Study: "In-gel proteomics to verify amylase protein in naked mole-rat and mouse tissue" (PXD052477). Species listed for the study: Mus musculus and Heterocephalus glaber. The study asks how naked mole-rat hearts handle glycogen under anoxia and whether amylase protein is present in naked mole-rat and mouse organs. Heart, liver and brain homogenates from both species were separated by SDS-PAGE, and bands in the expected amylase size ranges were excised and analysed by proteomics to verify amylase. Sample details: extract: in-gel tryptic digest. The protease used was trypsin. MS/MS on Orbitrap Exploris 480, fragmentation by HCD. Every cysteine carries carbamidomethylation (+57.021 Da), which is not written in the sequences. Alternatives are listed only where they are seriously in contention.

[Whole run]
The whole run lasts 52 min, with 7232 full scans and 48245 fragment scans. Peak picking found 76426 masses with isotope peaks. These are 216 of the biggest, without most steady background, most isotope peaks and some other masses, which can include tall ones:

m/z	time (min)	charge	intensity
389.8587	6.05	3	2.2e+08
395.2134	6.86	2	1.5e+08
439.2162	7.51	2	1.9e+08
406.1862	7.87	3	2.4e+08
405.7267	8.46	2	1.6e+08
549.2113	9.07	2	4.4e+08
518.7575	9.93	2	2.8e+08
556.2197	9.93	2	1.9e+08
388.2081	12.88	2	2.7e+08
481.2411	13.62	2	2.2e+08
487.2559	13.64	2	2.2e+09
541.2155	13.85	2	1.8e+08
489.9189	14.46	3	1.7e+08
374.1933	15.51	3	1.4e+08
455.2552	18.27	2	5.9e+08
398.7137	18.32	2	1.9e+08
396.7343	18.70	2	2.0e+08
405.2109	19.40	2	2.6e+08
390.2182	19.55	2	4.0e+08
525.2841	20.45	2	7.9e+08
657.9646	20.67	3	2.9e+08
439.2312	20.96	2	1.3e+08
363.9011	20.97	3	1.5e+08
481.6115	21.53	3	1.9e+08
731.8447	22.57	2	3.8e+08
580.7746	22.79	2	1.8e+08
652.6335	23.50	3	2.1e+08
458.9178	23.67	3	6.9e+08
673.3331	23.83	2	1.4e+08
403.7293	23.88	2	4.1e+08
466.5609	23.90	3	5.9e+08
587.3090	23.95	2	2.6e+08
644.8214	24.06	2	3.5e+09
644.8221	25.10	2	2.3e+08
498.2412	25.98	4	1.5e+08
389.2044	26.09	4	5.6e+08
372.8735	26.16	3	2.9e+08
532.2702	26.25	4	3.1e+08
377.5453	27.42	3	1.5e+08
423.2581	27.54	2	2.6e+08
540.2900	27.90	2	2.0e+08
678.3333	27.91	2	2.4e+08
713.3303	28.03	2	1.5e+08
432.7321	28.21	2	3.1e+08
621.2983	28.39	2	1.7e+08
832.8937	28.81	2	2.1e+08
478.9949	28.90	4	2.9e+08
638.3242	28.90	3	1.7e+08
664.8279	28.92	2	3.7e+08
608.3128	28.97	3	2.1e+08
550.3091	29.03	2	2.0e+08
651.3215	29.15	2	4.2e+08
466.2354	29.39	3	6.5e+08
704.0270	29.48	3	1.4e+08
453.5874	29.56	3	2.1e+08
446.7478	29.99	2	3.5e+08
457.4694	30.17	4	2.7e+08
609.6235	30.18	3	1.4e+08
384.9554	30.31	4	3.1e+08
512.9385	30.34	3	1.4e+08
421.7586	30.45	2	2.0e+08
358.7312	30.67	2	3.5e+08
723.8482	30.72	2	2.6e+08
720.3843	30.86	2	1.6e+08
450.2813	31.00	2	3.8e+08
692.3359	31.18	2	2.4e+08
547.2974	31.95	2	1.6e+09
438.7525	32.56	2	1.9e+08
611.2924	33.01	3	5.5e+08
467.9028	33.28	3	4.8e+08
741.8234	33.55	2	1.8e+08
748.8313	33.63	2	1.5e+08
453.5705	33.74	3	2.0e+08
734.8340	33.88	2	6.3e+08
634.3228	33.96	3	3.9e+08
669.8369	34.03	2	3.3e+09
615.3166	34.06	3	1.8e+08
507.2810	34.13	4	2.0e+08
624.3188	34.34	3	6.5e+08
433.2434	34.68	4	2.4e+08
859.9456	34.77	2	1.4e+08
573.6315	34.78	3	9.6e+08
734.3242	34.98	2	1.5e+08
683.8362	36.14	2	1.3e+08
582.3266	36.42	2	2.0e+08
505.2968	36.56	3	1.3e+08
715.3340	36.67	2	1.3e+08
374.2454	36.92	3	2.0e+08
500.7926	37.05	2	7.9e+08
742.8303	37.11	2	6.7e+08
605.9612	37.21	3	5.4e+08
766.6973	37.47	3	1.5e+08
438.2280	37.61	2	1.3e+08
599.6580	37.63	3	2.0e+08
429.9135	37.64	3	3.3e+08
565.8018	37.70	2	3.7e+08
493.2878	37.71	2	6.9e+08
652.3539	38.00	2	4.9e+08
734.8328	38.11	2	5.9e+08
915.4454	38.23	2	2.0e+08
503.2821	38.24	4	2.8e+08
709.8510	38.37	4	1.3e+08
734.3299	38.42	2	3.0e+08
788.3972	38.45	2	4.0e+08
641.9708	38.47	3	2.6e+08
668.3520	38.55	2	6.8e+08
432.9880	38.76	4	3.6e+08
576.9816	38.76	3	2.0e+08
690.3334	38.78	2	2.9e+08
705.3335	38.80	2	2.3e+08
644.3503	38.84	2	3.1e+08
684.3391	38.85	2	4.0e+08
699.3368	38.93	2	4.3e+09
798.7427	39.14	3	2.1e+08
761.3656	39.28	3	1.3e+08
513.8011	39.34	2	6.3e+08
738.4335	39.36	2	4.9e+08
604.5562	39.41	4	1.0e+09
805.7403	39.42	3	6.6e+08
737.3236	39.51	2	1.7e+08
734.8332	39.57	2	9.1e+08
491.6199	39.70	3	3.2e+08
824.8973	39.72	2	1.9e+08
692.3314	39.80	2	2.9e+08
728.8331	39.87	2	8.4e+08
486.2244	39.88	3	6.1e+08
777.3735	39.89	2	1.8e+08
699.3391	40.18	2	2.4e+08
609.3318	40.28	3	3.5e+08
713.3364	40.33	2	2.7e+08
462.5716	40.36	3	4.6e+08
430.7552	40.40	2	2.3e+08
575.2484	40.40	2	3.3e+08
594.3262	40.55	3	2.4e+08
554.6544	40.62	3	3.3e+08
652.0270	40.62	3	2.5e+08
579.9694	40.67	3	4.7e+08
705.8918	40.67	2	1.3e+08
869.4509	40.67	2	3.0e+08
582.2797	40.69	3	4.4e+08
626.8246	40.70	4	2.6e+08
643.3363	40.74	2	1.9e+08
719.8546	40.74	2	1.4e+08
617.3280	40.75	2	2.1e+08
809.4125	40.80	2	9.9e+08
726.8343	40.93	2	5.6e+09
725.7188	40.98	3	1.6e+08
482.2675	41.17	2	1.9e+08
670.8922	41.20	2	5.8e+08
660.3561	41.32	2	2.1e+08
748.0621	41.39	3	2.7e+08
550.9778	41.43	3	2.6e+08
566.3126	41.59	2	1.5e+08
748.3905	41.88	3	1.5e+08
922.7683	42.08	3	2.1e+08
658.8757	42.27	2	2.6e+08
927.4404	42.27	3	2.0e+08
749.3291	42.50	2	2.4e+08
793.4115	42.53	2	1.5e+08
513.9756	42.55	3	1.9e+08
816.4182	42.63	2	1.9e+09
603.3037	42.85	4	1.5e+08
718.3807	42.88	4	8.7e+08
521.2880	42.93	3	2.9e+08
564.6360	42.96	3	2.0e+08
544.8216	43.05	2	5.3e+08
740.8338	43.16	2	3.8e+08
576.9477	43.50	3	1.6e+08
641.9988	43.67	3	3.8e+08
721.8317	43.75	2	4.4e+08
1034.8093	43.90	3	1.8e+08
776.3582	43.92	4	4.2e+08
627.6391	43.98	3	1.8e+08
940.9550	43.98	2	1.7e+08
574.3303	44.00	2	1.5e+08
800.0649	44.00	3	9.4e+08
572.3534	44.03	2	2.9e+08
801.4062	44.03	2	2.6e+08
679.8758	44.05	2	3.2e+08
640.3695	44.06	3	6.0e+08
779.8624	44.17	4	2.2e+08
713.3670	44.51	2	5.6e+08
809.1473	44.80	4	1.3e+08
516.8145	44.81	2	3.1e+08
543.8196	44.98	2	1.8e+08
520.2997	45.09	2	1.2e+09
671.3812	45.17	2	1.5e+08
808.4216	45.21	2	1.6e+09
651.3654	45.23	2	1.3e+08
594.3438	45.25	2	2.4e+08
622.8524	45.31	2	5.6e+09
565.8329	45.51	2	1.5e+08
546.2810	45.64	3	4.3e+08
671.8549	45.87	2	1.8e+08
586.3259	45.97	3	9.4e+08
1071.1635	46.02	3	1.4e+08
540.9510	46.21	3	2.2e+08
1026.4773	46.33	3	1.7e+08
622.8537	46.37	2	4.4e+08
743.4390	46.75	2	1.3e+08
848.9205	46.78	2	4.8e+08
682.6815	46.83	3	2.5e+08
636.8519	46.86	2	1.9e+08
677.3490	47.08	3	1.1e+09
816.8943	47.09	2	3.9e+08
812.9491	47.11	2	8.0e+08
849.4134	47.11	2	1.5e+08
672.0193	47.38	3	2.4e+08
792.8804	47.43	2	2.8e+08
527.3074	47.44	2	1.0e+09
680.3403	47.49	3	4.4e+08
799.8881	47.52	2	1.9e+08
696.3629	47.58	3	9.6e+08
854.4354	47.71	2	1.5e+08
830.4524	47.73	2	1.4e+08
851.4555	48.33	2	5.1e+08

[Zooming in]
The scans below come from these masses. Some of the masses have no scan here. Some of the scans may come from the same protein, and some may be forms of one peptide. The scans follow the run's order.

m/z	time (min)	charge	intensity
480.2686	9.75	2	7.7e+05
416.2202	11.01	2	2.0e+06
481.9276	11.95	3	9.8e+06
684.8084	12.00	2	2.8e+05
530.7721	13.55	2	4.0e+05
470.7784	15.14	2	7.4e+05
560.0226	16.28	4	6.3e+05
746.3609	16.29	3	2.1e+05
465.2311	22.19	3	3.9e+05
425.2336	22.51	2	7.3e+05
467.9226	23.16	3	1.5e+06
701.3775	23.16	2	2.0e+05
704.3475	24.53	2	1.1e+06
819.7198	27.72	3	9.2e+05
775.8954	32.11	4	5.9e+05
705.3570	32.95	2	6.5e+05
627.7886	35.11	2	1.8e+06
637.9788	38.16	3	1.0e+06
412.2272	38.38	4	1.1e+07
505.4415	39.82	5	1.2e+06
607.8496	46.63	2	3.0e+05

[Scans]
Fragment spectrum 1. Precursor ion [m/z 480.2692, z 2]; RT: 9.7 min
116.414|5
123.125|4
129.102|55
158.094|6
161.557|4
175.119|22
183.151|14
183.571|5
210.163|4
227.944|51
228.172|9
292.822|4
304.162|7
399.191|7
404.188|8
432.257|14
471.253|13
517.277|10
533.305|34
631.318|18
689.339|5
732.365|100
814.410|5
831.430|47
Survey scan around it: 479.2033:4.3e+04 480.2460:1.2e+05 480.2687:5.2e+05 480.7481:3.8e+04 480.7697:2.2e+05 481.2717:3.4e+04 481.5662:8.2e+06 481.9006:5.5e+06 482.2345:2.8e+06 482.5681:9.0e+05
Peak assignments: [(175.119, "y1"), (404.188, "y3"), (517.277, "y4"), (631.318, "y5"), (732.365, "y6"), (831.430, "y7"), (228.172, "b2"), (158.094, "y1-NH3"), (814.410, "y7-NH3"), (210.163, "b2-H2O"), (471.253, "p-H2O(2+)")]
Rank 1: KVTNINDR
Confidence: 0.99
From: WAS/WASL-interacting protein family member 2 isoform X1 (Wipf2, A0AAX6RDW1, Heterocephalus glaber)

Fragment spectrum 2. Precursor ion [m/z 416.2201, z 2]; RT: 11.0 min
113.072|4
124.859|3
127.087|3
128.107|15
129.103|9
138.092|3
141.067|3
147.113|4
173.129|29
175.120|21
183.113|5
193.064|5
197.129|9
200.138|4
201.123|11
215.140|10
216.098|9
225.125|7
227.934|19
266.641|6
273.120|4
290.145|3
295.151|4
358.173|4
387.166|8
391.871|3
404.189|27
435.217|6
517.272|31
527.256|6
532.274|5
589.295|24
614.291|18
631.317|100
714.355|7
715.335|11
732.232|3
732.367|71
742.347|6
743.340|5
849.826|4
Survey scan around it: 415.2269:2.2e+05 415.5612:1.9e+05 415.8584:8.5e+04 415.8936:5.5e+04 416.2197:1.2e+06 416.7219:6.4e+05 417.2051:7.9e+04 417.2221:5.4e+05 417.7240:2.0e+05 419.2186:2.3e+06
Relative to scan 1, this peptide measures about 128.10 Da lighter. Recurring here: that scan's y1, y3, y4, y5 and y6.
Peak assignments: [(175.120, "y1"), (290.145, "y2"), (404.189, "y3"), (517.272, "y4"), (631.317, "y5"), (732.367, "y6"), (201.123, "b2"), (273.120, "y2-NH3"), (387.166, "y3-NH3"), (614.291, "y5-NH3"), (714.355, "y6-H2O"), (715.335, "y6-NH3"), (358.173, "y6-NH3(2+)"), (183.113, "b2-H2O"), (173.129, "a2"), (216.098, "TN internal")]
Rank 1: VTNINDR
Confidence: 0.99
From: WAS/WASL-interacting protein family member 2 isoform X1 (Wipf2, A0AAX6RDW1, Heterocephalus glaber)

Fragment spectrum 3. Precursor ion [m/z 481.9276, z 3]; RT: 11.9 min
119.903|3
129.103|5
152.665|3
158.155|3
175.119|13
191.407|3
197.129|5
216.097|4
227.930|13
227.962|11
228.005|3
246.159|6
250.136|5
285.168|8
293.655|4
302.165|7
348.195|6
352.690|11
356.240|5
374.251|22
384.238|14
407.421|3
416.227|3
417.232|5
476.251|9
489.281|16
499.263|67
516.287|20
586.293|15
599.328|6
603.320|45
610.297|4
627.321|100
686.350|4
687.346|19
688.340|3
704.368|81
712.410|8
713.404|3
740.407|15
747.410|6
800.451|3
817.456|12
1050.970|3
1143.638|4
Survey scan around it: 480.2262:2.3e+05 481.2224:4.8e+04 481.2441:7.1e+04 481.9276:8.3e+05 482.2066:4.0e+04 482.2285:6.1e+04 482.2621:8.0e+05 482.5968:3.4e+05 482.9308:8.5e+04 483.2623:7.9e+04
Peak assignments: [(175.119, "y1"), (246.159, "y2"), (374.251, "y3"), (489.281, "y4"), (603.320, "y5"), (302.165, "y5(2+)"), (704.368, "y6"), (352.690, "y6(2+)"), (817.456, "y7"), (285.168, "b2"), (384.238, "b3"), (499.263, "b4"), (250.136, "b4(2+)"), (627.321, "b5"), (740.407, "b6"), (586.293, "y5-NH3"), (293.655, "y5-NH3(2+)"), (686.350, "y6-H2O"), (687.346, "y6-NH3"), (610.297, "b5-NH3"), (356.240, "a3"), (599.328, "a5"), (712.410, "a6"), (476.251, "p-NH3(3+)"), (216.097, "TN internal")]
Rank 1: RQVDQLTNDKAR
Confidence: 0.50
Alternative assignments: RQVDQITNDKAR (prob. 0.50)
From: Vimentin (Vim, P20152, Mus musculus)

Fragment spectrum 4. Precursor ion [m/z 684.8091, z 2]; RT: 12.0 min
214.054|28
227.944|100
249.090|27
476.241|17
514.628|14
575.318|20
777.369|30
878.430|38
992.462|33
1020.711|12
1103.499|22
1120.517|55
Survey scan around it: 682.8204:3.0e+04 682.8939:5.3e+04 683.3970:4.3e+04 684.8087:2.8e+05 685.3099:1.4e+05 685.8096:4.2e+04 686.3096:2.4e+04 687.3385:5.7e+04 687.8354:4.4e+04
Peak assignments: [(476.241, "y4"), (575.318, "y5"), (777.369, "y7"), (878.430, "y8"), (992.462, "y9"), (1120.517, "y10"), (249.090, "b2"), (1103.499, "y10-NH3")]
Rank 1: TM[+15.9949]QNTSDVETAR
Confidence: 0.50
Alternative assignments: TM[+15.9949]QNTSDLDTAR (prob. 0.45)
From: Catenin beta-1 (GW7_09171, G5ALX2, Heterocephalus glaber), if the peptide is right

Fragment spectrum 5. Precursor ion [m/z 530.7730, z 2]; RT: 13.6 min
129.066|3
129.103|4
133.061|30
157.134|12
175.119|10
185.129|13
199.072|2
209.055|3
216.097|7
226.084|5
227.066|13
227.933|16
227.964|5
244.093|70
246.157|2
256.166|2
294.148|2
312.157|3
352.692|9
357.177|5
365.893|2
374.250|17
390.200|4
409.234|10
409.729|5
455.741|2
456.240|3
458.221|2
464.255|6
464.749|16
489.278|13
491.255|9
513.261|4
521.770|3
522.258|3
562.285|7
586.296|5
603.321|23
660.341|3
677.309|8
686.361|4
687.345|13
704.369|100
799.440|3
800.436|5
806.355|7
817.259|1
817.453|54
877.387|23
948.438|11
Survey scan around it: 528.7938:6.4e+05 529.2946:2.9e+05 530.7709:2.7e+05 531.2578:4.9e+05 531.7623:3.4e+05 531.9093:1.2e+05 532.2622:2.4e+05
Peak assignments: [(175.119, "y1"), (246.157, "y2"), (374.250, "y3"), (489.278, "y4"), (603.321, "y5"), (704.369, "y6"), (352.692, "y6(2+)"), (817.453, "y7"), (409.234, "y7(2+)"), (244.093, "b2"), (357.177, "b3"), (458.221, "b4"), (586.296, "y5-NH3"), (686.361, "y6-H2O"), (687.345, "y6-NH3"), (799.440, "y7-H2O"), (464.255, "y8-H2O(2+)"), (464.749, "y8-NH3(2+)"), (226.084, "b2-H2O"), (227.066, "b2-NH3"), (216.097, "a2"), (521.770, "p-H2O(2+)"), (522.258, "p-NH3(2+)")]
Rank 1: DQLTNDKAR
Confidence: 0.50
Alternative assignments: DQITNDKAR (prob. 0.50)
From: Vimentin (Vim, P20152, Mus musculus)

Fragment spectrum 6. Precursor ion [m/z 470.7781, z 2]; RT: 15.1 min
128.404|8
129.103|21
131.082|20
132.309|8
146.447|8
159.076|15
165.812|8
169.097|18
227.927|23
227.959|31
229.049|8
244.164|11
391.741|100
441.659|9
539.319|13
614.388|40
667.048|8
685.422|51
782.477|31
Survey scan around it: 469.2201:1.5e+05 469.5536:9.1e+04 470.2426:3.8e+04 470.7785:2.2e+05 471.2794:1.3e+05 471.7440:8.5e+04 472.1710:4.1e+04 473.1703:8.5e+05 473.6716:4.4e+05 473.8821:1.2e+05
Peak assignments: [(244.164, "y2"), (614.388, "y5"), (685.422, "y6"), (782.477, "y7"), (391.741, "y7(2+)"), (159.076, "b2"), (129.103, "y1-H2O"), (131.082, "a2"), (169.097, "AP internal"), (539.319, "PALEK internal")]
Rank 1: SAPALEKPK
Confidence: 0.99
From: WAS/WASL-interacting protein family member 2 isoform X1 (Wipf2, A0AAX6RDW1, Heterocephalus glaber)

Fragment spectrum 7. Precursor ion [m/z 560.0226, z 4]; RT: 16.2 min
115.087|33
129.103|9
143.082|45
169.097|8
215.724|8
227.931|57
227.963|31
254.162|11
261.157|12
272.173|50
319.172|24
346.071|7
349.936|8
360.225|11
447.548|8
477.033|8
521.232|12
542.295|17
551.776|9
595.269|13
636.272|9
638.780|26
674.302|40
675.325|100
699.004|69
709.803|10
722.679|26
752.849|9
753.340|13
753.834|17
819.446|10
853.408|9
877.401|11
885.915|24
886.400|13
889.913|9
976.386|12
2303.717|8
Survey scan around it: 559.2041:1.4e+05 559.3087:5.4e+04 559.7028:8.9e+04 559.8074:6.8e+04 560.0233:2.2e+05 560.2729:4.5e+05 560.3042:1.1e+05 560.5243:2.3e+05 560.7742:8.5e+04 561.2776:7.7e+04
Peak assignments: [(319.172, "y3"), (521.232, "y5"), (976.386, "y9"), (595.269, "y11(2+)"), (638.780, "y12(2+)"), (674.302, "y13(2+)"), (709.803, "y14(2+)"), (753.340, "y15(2+)"), (885.915, "y18(2+)"), (675.325, "y20(3+)"), (699.004, "y21(3+)"), (722.679, "y22(3+)"), (143.082, "b2"), (819.446, "b9"), (877.401, "y18-NH3(2+)"), (115.087, "a2"), (169.097, "AP internal"), (254.162, "PR internal")]
Rank 1: AAAPRPPASAASGRPQDDSDSGR
Confidence: 0.99
From: WAS/WASL-interacting protein family member 2 isoform X1 (Wipf2, A0AAX6RDW1, Heterocephalus glaber)

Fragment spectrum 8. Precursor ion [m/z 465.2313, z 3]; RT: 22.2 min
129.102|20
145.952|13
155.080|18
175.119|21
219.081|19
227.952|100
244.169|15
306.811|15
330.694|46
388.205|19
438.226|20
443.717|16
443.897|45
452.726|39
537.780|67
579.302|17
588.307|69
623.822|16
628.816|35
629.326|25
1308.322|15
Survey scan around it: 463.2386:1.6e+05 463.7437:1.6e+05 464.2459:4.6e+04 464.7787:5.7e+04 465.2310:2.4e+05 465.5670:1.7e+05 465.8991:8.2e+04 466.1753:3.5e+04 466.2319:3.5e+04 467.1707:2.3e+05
Peak assignments: [(175.119, "y1"), (330.694, "y5(2+)"), (388.205, "y6(2+)"), (452.726, "y7(2+)"), (537.780, "y9(2+)"), (588.307, "y10(2+)"), (623.822, "y11(2+)"), (219.081, "b2"), (443.717, "y7-H2O(2+)"), (579.302, "y10-H2O(2+)"), (155.080, "b2-CH4SO"), (443.897, "p-CH4SO(3+)")]
Rank 1: M[+15.9949]ATGIEDSELRR
Confidence: 0.99
From: Cullin-4A (Cul4a, Q3TCH7, Mus musculus)

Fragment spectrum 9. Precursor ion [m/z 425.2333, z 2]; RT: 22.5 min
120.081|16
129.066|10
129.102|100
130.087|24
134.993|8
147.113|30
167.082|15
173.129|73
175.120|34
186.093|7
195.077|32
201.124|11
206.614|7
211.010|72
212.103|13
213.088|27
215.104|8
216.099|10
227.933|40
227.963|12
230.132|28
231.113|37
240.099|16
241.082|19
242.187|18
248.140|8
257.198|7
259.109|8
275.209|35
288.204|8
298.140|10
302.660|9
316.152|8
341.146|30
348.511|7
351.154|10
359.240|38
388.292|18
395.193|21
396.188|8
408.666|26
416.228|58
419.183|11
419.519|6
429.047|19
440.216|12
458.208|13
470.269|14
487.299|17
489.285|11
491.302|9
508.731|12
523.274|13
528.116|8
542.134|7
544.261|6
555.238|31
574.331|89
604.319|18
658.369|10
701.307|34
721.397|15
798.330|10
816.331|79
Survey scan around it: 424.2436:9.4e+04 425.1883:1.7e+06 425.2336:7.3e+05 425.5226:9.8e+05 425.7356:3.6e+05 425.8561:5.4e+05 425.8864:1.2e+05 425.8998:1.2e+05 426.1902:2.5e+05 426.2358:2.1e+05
Peak assignments: [(175.120, "y1"), (288.204, "y2"), (359.240, "y3"), (487.299, "y4"), (574.331, "y5"), (721.397, "y6"), (470.269, "y4-NH3"), (259.109, "b2-NH3"), (248.140, "a2"), (416.228, "p-H2O(2+)"), (120.081, "Imm-F")]
Rank 1: QFSQALR
Confidence: 0.95
From: 6-phosphofructo-2-kinase/fructose-2,6-bisphosphatase 2 (Pfkfb2, A0A0A7HRJ6, Heterocephalus glaber)

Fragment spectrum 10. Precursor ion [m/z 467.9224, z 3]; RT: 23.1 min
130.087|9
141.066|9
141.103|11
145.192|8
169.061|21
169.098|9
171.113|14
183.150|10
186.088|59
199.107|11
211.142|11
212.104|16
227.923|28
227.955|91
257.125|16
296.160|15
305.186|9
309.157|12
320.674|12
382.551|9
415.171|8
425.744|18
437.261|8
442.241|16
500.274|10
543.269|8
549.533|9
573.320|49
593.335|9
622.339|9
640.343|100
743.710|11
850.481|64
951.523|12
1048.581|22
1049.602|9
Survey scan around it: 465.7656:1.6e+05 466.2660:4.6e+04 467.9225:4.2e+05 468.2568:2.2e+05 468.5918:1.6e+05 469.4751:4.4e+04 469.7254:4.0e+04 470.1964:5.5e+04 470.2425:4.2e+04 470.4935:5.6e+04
Peak assignments: [(305.186, "y3"), (442.241, "y4"), (640.343, "y6"), (320.674, "y6(2+)"), (850.481, "y8"), (425.744, "y8(2+)"), (951.523, "y9"), (1048.581, "y10"), (573.320, "y11(2+)"), (382.551, "y11(3+)"), (186.088, "b2"), (257.125, "b3"), (130.087, "y1-NH3"), (169.061, "b2-NH3"), (141.103, "AP-CO internal"), (169.098, "AP internal"), (171.113, "PT-CO internal"), (183.150, "PL-CO internal"), (199.107, "PT internal"), (211.142, "PL internal"), (296.160, "PPT internal")]
Rank 1: ANAPPTPLPTHGTK
Confidence: 0.99
From: WAS/WASL-interacting protein family member 2 isoform X1 (Wipf2, A0AAX6RDW1, Heterocephalus glaber)

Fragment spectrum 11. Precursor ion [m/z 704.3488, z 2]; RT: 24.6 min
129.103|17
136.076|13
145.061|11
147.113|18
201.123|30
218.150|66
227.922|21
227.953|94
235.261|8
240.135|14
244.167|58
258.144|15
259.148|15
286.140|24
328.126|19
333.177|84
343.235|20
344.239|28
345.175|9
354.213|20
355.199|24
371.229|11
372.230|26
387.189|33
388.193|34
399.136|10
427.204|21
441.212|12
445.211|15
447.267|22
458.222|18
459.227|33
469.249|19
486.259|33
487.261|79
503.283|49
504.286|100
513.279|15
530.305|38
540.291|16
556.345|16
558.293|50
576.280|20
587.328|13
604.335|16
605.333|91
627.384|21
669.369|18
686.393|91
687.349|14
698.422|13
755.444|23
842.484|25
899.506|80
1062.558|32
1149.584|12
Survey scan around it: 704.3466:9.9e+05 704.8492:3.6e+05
Peak assignments: [(147.113, "y1"), (244.167, "y2"), (372.230, "y3"), (556.345, "y5"), (627.384, "y6"), (698.422, "y7"), (755.444, "y8"), (842.484, "y9"), (899.506, "y10"), (1062.558, "y11"), (1149.584, "y12"), (145.061, "b2"), (129.103, "y1-H2O"), (354.213, "y3-H2O"), (355.199, "y3-NH3"), (328.126, "b5-H2O"), (136.076, "Imm-Y")]
Rank 1: GSGGSYGSGAAALQPK
Confidence: 0.99
From: WAS/WASL-interacting protein family member 2 isoform X1 (Wipf2, A0AAX6RDW1, Heterocephalus glaber)

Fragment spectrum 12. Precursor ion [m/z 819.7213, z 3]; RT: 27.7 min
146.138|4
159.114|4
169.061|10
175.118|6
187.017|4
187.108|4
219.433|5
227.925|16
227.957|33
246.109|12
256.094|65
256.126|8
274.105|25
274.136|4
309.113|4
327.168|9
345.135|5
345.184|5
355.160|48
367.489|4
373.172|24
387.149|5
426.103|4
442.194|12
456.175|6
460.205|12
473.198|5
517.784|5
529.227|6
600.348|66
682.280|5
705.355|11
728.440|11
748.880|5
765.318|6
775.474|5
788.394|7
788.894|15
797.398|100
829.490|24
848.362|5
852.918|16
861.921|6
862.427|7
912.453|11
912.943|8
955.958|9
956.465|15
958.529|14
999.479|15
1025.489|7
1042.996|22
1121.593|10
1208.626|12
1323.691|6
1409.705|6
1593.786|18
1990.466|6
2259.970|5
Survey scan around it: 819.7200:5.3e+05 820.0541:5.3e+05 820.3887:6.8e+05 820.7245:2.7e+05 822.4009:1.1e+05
Peak assignments: [(175.118, "y1"), (600.348, "y5"), (728.440, "y6"), (829.490, "y7"), (958.529, "y8"), (1121.593, "y9"), (1208.626, "y10"), (1409.705, "y12"), (705.355, "y12(2+)"), (748.880, "y13(2+)"), (1593.786, "y14"), (797.398, "y14(2+)"), (861.921, "y15(2+)"), (912.453, "y16(2+)"), (955.958, "y17(2+)"), (999.479, "y18(2+)"), (1042.996, "y19(2+)"), (274.105, "b3"), (373.172, "b4"), (460.205, "b5"), (788.394, "y14-H2O(2+)"), (788.894, "y14-NH3(2+)"), (852.918, "y15-H2O(2+)"), (169.061, "b2-H2O"), (256.094, "b3-H2O"), (355.160, "b4-H2O"), (442.194, "b5-H2O"), (529.227, "b6-H2O"), (246.109, "a3"), (159.114, "SV-CO internal"), (187.108, "SV internal"), (473.198, "PSSNS internal"), (862.427, "y15(2+) 13C"), (956.465, "y17(2+) 13C")]
Rank 1: [+42.0106]-SGSVSSSTEPSSNSYETKPTNLR
Confidence: 0.99
From: 6-phosphofructo-2-kinase/fructose-2,6-bisphosphatase 2 (Pfkfb2, A0A0A7HRJ6, Heterocephalus glaber)

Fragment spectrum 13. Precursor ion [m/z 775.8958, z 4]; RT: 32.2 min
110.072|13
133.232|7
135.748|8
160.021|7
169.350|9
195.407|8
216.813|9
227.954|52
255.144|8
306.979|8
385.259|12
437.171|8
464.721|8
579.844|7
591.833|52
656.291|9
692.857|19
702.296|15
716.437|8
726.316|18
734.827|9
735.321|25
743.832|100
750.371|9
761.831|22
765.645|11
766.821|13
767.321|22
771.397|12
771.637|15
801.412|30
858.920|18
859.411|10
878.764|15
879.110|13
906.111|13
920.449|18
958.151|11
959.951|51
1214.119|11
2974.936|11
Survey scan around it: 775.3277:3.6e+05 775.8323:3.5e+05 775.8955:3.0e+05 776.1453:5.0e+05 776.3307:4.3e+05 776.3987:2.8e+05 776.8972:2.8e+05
Peak assignments: [(385.259, "y3"), (591.833, "y11(2+)"), (692.857, "y13(2+)"), (750.371, "y14(2+)"), (920.449, "y17(2+)"), (878.764, "y26(3+)"), (801.412, "b17(2+)"), (858.920, "b18(2+)"), (959.951, "b20(2+)"), (906.111, "b28(3+)"), (255.144, "y2-NH3"), (771.397, "p-H2O(4+)"), (771.637, "p-NH3(4+)")]
Rank 1: AAAPRPPASAASGRPQDDSDSGRASLPELPR
Confidence: 0.60
From: WAS/WASL-interacting protein family member 2 isoform X1 (Wipf2, A0AAX6RDW1, Heterocephalus glaber), if the peptide is right

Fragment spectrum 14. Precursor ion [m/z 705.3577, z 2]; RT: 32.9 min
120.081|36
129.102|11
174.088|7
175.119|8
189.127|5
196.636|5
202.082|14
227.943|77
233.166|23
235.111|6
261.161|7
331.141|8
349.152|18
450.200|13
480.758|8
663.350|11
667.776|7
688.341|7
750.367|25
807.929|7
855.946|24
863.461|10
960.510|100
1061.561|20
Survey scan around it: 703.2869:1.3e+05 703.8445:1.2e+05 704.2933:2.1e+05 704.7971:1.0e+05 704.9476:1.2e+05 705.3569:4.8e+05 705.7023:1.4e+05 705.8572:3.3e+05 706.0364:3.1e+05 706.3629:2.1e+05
Peak assignments: [(175.119, "y1"), (663.350, "y6"), (750.367, "y7"), (863.461, "y8"), (960.510, "y9"), (480.758, "y9(2+)"), (1061.561, "y10"), (202.082, "b2"), (349.152, "b3"), (450.200, "b4"), (331.141, "b3-H2O"), (174.088, "a2"), (120.081, "Imm-F")]
Rank 1: NSFTPLSSSNTVR
Confidence: 0.99
From: 6-phosphofructo-2-kinase/fructose-2,6-bisphosphatase 2 (Pfkfb2, A0A0A7HRJ6, Heterocephalus glaber)

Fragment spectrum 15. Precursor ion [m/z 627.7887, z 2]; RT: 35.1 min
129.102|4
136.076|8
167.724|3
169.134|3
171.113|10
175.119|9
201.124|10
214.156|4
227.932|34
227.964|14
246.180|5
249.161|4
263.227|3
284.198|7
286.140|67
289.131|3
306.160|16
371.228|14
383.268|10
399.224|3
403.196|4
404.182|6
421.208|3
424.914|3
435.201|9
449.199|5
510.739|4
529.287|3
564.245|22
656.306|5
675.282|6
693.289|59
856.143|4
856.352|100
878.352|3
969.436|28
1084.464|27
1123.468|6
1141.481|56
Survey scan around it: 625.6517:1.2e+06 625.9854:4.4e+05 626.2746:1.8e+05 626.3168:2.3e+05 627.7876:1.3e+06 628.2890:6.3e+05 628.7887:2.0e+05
Peak assignments: [(175.119, "y1"), (306.160, "y2"), (435.201, "y3"), (564.245, "y4"), (693.289, "y5"), (856.352, "y6"), (969.436, "y7"), (1084.464, "y8"), (1141.481, "y9"), (171.113, "b2"), (286.140, "b3"), (399.224, "b4"), (289.131, "y2-NH3"), (675.282, "y5-H2O"), (1123.468, "y9-H2O"), (371.228, "a4"), (136.076, "Imm-Y")]
Rank 1: LGDLYEEEMR
Confidence: 0.99
From: Vimentin (Vim, P20152, Mus musculus)

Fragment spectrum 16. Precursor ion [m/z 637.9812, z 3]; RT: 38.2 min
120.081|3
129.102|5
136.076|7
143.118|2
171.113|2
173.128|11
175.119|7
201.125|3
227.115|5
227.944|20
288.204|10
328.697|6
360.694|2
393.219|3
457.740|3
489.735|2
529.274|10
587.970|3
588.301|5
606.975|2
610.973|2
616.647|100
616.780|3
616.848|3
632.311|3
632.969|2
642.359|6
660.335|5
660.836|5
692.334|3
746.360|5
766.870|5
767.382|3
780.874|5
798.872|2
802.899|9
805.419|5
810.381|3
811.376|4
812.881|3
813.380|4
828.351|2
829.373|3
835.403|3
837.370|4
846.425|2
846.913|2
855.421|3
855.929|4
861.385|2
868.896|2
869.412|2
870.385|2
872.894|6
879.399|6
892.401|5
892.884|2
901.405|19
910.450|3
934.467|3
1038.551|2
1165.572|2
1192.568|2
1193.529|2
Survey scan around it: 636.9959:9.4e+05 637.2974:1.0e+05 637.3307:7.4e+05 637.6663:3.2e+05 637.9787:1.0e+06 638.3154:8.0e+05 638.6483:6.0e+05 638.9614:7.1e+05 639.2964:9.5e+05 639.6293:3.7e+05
Peak assignments: [(175.119, "y1"), (288.204, "y2"), (360.694, "y5(2+)"), (489.735, "y7(2+)"), (692.334, "y10(2+)"), (529.274, "b5"), (642.359, "b6"), (805.419, "b7"), (934.467, "b8"), (1192.568, "b10"), (812.881, "b13(2+)"), (869.412, "b14(2+)"), (328.697, "y5-CH4SO(2+)"), (457.740, "y7-CH4SO(2+)"), (660.335, "y10-CH4SO(2+)"), (227.115, "b2-NH3"), (616.647, "p-CH4SO(3+)"), (632.311, "p-NH3(3+)"), (136.076, "Imm-Y"), (660.836, "y10-CH4SO(2+) 13C"), (813.380, "b13(2+) 13C")]
Rank 1: SRLGDLYEEEM[+15.9949]RELR
Confidence: 0.99
From: Vimentin (Vim, P20152, Mus musculus)

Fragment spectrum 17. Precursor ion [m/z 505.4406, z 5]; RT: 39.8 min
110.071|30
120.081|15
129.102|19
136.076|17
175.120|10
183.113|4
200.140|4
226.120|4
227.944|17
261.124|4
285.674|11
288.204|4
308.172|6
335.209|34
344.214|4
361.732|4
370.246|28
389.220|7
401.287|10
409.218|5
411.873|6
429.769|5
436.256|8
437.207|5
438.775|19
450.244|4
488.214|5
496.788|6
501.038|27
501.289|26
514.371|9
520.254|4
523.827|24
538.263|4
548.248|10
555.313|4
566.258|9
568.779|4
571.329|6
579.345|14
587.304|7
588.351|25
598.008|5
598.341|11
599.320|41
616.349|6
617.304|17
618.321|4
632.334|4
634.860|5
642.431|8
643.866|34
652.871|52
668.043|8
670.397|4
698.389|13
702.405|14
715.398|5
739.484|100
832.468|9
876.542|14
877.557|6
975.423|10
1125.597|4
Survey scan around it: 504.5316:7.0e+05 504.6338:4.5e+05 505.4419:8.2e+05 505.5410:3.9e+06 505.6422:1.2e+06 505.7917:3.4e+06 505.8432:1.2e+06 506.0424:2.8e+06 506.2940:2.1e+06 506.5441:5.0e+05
Peak assignments: [(175.120, "y1"), (450.244, "y3"), (587.304, "y4"), (715.398, "y5"), (568.779, "y8(2+)"), (617.304, "y9(2+)"), (411.873, "y9(3+)"), (975.423, "b8"), (488.214, "b8(2+)"), (110.071, "Imm-H"), (120.081, "Imm-F"), (136.076, "Imm-Y")]
Rank 1: YSFHPVEDFPAPEEYKHFQR
Confidence: 0.90
From: WAS/WASL-interacting protein family member 2 isoform X1 (Wipf2, A0AAX6RDW1, Heterocephalus glaber)
Probably co-isolated: QVKPYVEEGLHPQIIIR (4+), giving y2 288.204, y3 401.287, y4 514.371, b5 616.349, y5 642.431, y6 739.484, y7 876.542

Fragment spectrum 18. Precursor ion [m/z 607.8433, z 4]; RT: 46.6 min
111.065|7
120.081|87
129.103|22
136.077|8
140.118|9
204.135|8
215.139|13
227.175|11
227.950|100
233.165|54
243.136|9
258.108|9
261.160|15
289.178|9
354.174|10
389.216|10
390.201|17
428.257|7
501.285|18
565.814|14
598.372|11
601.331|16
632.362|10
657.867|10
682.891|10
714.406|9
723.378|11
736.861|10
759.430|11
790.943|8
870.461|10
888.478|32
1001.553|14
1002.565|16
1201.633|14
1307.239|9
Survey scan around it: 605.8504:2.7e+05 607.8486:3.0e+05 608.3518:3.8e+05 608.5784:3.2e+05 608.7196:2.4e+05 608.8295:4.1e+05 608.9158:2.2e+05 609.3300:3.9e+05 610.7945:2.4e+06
Peak assignments: [(204.135, "y2"), (389.216, "y4"), (759.430, "y7"), (888.478, "y8"), (501.285, "y9(2+)"), (565.814, "y10(2+)"), (1201.633, "y11"), (601.331, "y11(2+)"), (657.867, "y12(2+)"), (261.160, "b2"), (390.201, "b3"), (1001.553, "b8"), (714.406, "b12(2+)"), (129.103, "y1-H2O"), (870.461, "b7-H2O"), (233.165, "a2"), (215.139, "LE-CO internal"), (227.175, "IL internal"), (243.136, "LE internal"), (258.108, "EQ internal"), (120.081, "Imm-F"), (1002.565, "b8 13C")]
Rank 1: FLEQQNKILLAELEQ[+0.9840]LKGQGK
Confidence: 0.85
Alternative assignments: FLEQQNKILLAELEQLKGQ[+0.9840]GK (prob. 0.10)
From: Vimentin (Vim, P20152, Mus musculus)

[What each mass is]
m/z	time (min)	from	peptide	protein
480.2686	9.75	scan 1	KVTNINDR	Wipf2
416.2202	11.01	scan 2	VTNINDR	Wipf2
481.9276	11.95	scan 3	RQVDQLTNDKAR (I or L uncertain)	Vim
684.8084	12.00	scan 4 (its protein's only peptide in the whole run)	TM[+15.9949]QNTSDVETAR (uncertain)	Catenin beta-1 (G5ALX2), if the peptide is right (rests on one peptide)
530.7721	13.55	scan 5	DQLTNDKAR (I or L uncertain)	Vim
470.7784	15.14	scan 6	SAPALEKPK	Wipf2
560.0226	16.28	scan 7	AAAPRPPASAASGRPQDDSDSGR	Wipf2
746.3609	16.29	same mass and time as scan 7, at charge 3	AAAPRPPASAASGRPQDDSDSGR	Wipf2
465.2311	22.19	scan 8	M[+15.9949]ATGIEDSELRR	Cul4a
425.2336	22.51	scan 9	QFSQALR	Pfkfb2
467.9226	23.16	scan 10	ANAPPTPLPTHGTK	Wipf2
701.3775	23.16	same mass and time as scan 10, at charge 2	ANAPPTPLPTHGTK	Wipf2
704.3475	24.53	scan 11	GSGGSYGSGAAALQPK	Wipf2
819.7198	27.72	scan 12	[+42.0106]-SGSVSSSTEPSSNSYETKPTNLR	Pfkfb2
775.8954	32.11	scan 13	AAAPRPPASAASGRPQDDSDSGRASLPELPR (uncertain)	Wipf2, if the peptide is right
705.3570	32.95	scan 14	NSFTPLSSSNTVR	Pfkfb2
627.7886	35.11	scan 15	LGDLYEEEMR	Vim
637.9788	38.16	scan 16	SRLGDLYEEEM[+15.9949]RELR	Vim
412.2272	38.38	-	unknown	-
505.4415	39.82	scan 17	YSFHPVEDFPAPEEYKHFQR	Wipf2
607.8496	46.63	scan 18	FLEQQNKILLAELEQ[+0.9840]LKGQGK (site uncertain)	Vim

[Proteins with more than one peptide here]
- Scans 1, 2, 6, 7, 10, 11 and 17: 7 peptides of WAS/WASL-interacting protein family member 2 isoform X1 (Wipf2, A0AAX6RDW1, Heterocephalus glaber). These scans cover residues 51-83, 123-145, 189-202 and 402-421 of its 442 residues. Scan 13 may belong here too.
- Scans 3, 5, 15, 16 and 18: 5 peptides of Vimentin (Vim, P20152, Mus musculus). These scans cover residues 123-170 of its 466 residues.
- Scans 9, 12 and 14: 3 peptides of 6-phosphofructo-2-kinase/fructose-2,6-bisphosphatase 2 (Pfkfb2, A0A0A7HRJ6, Heterocephalus glaber). These scans cover residues 2-24, 282-288 and 467-479 of its 518 residues.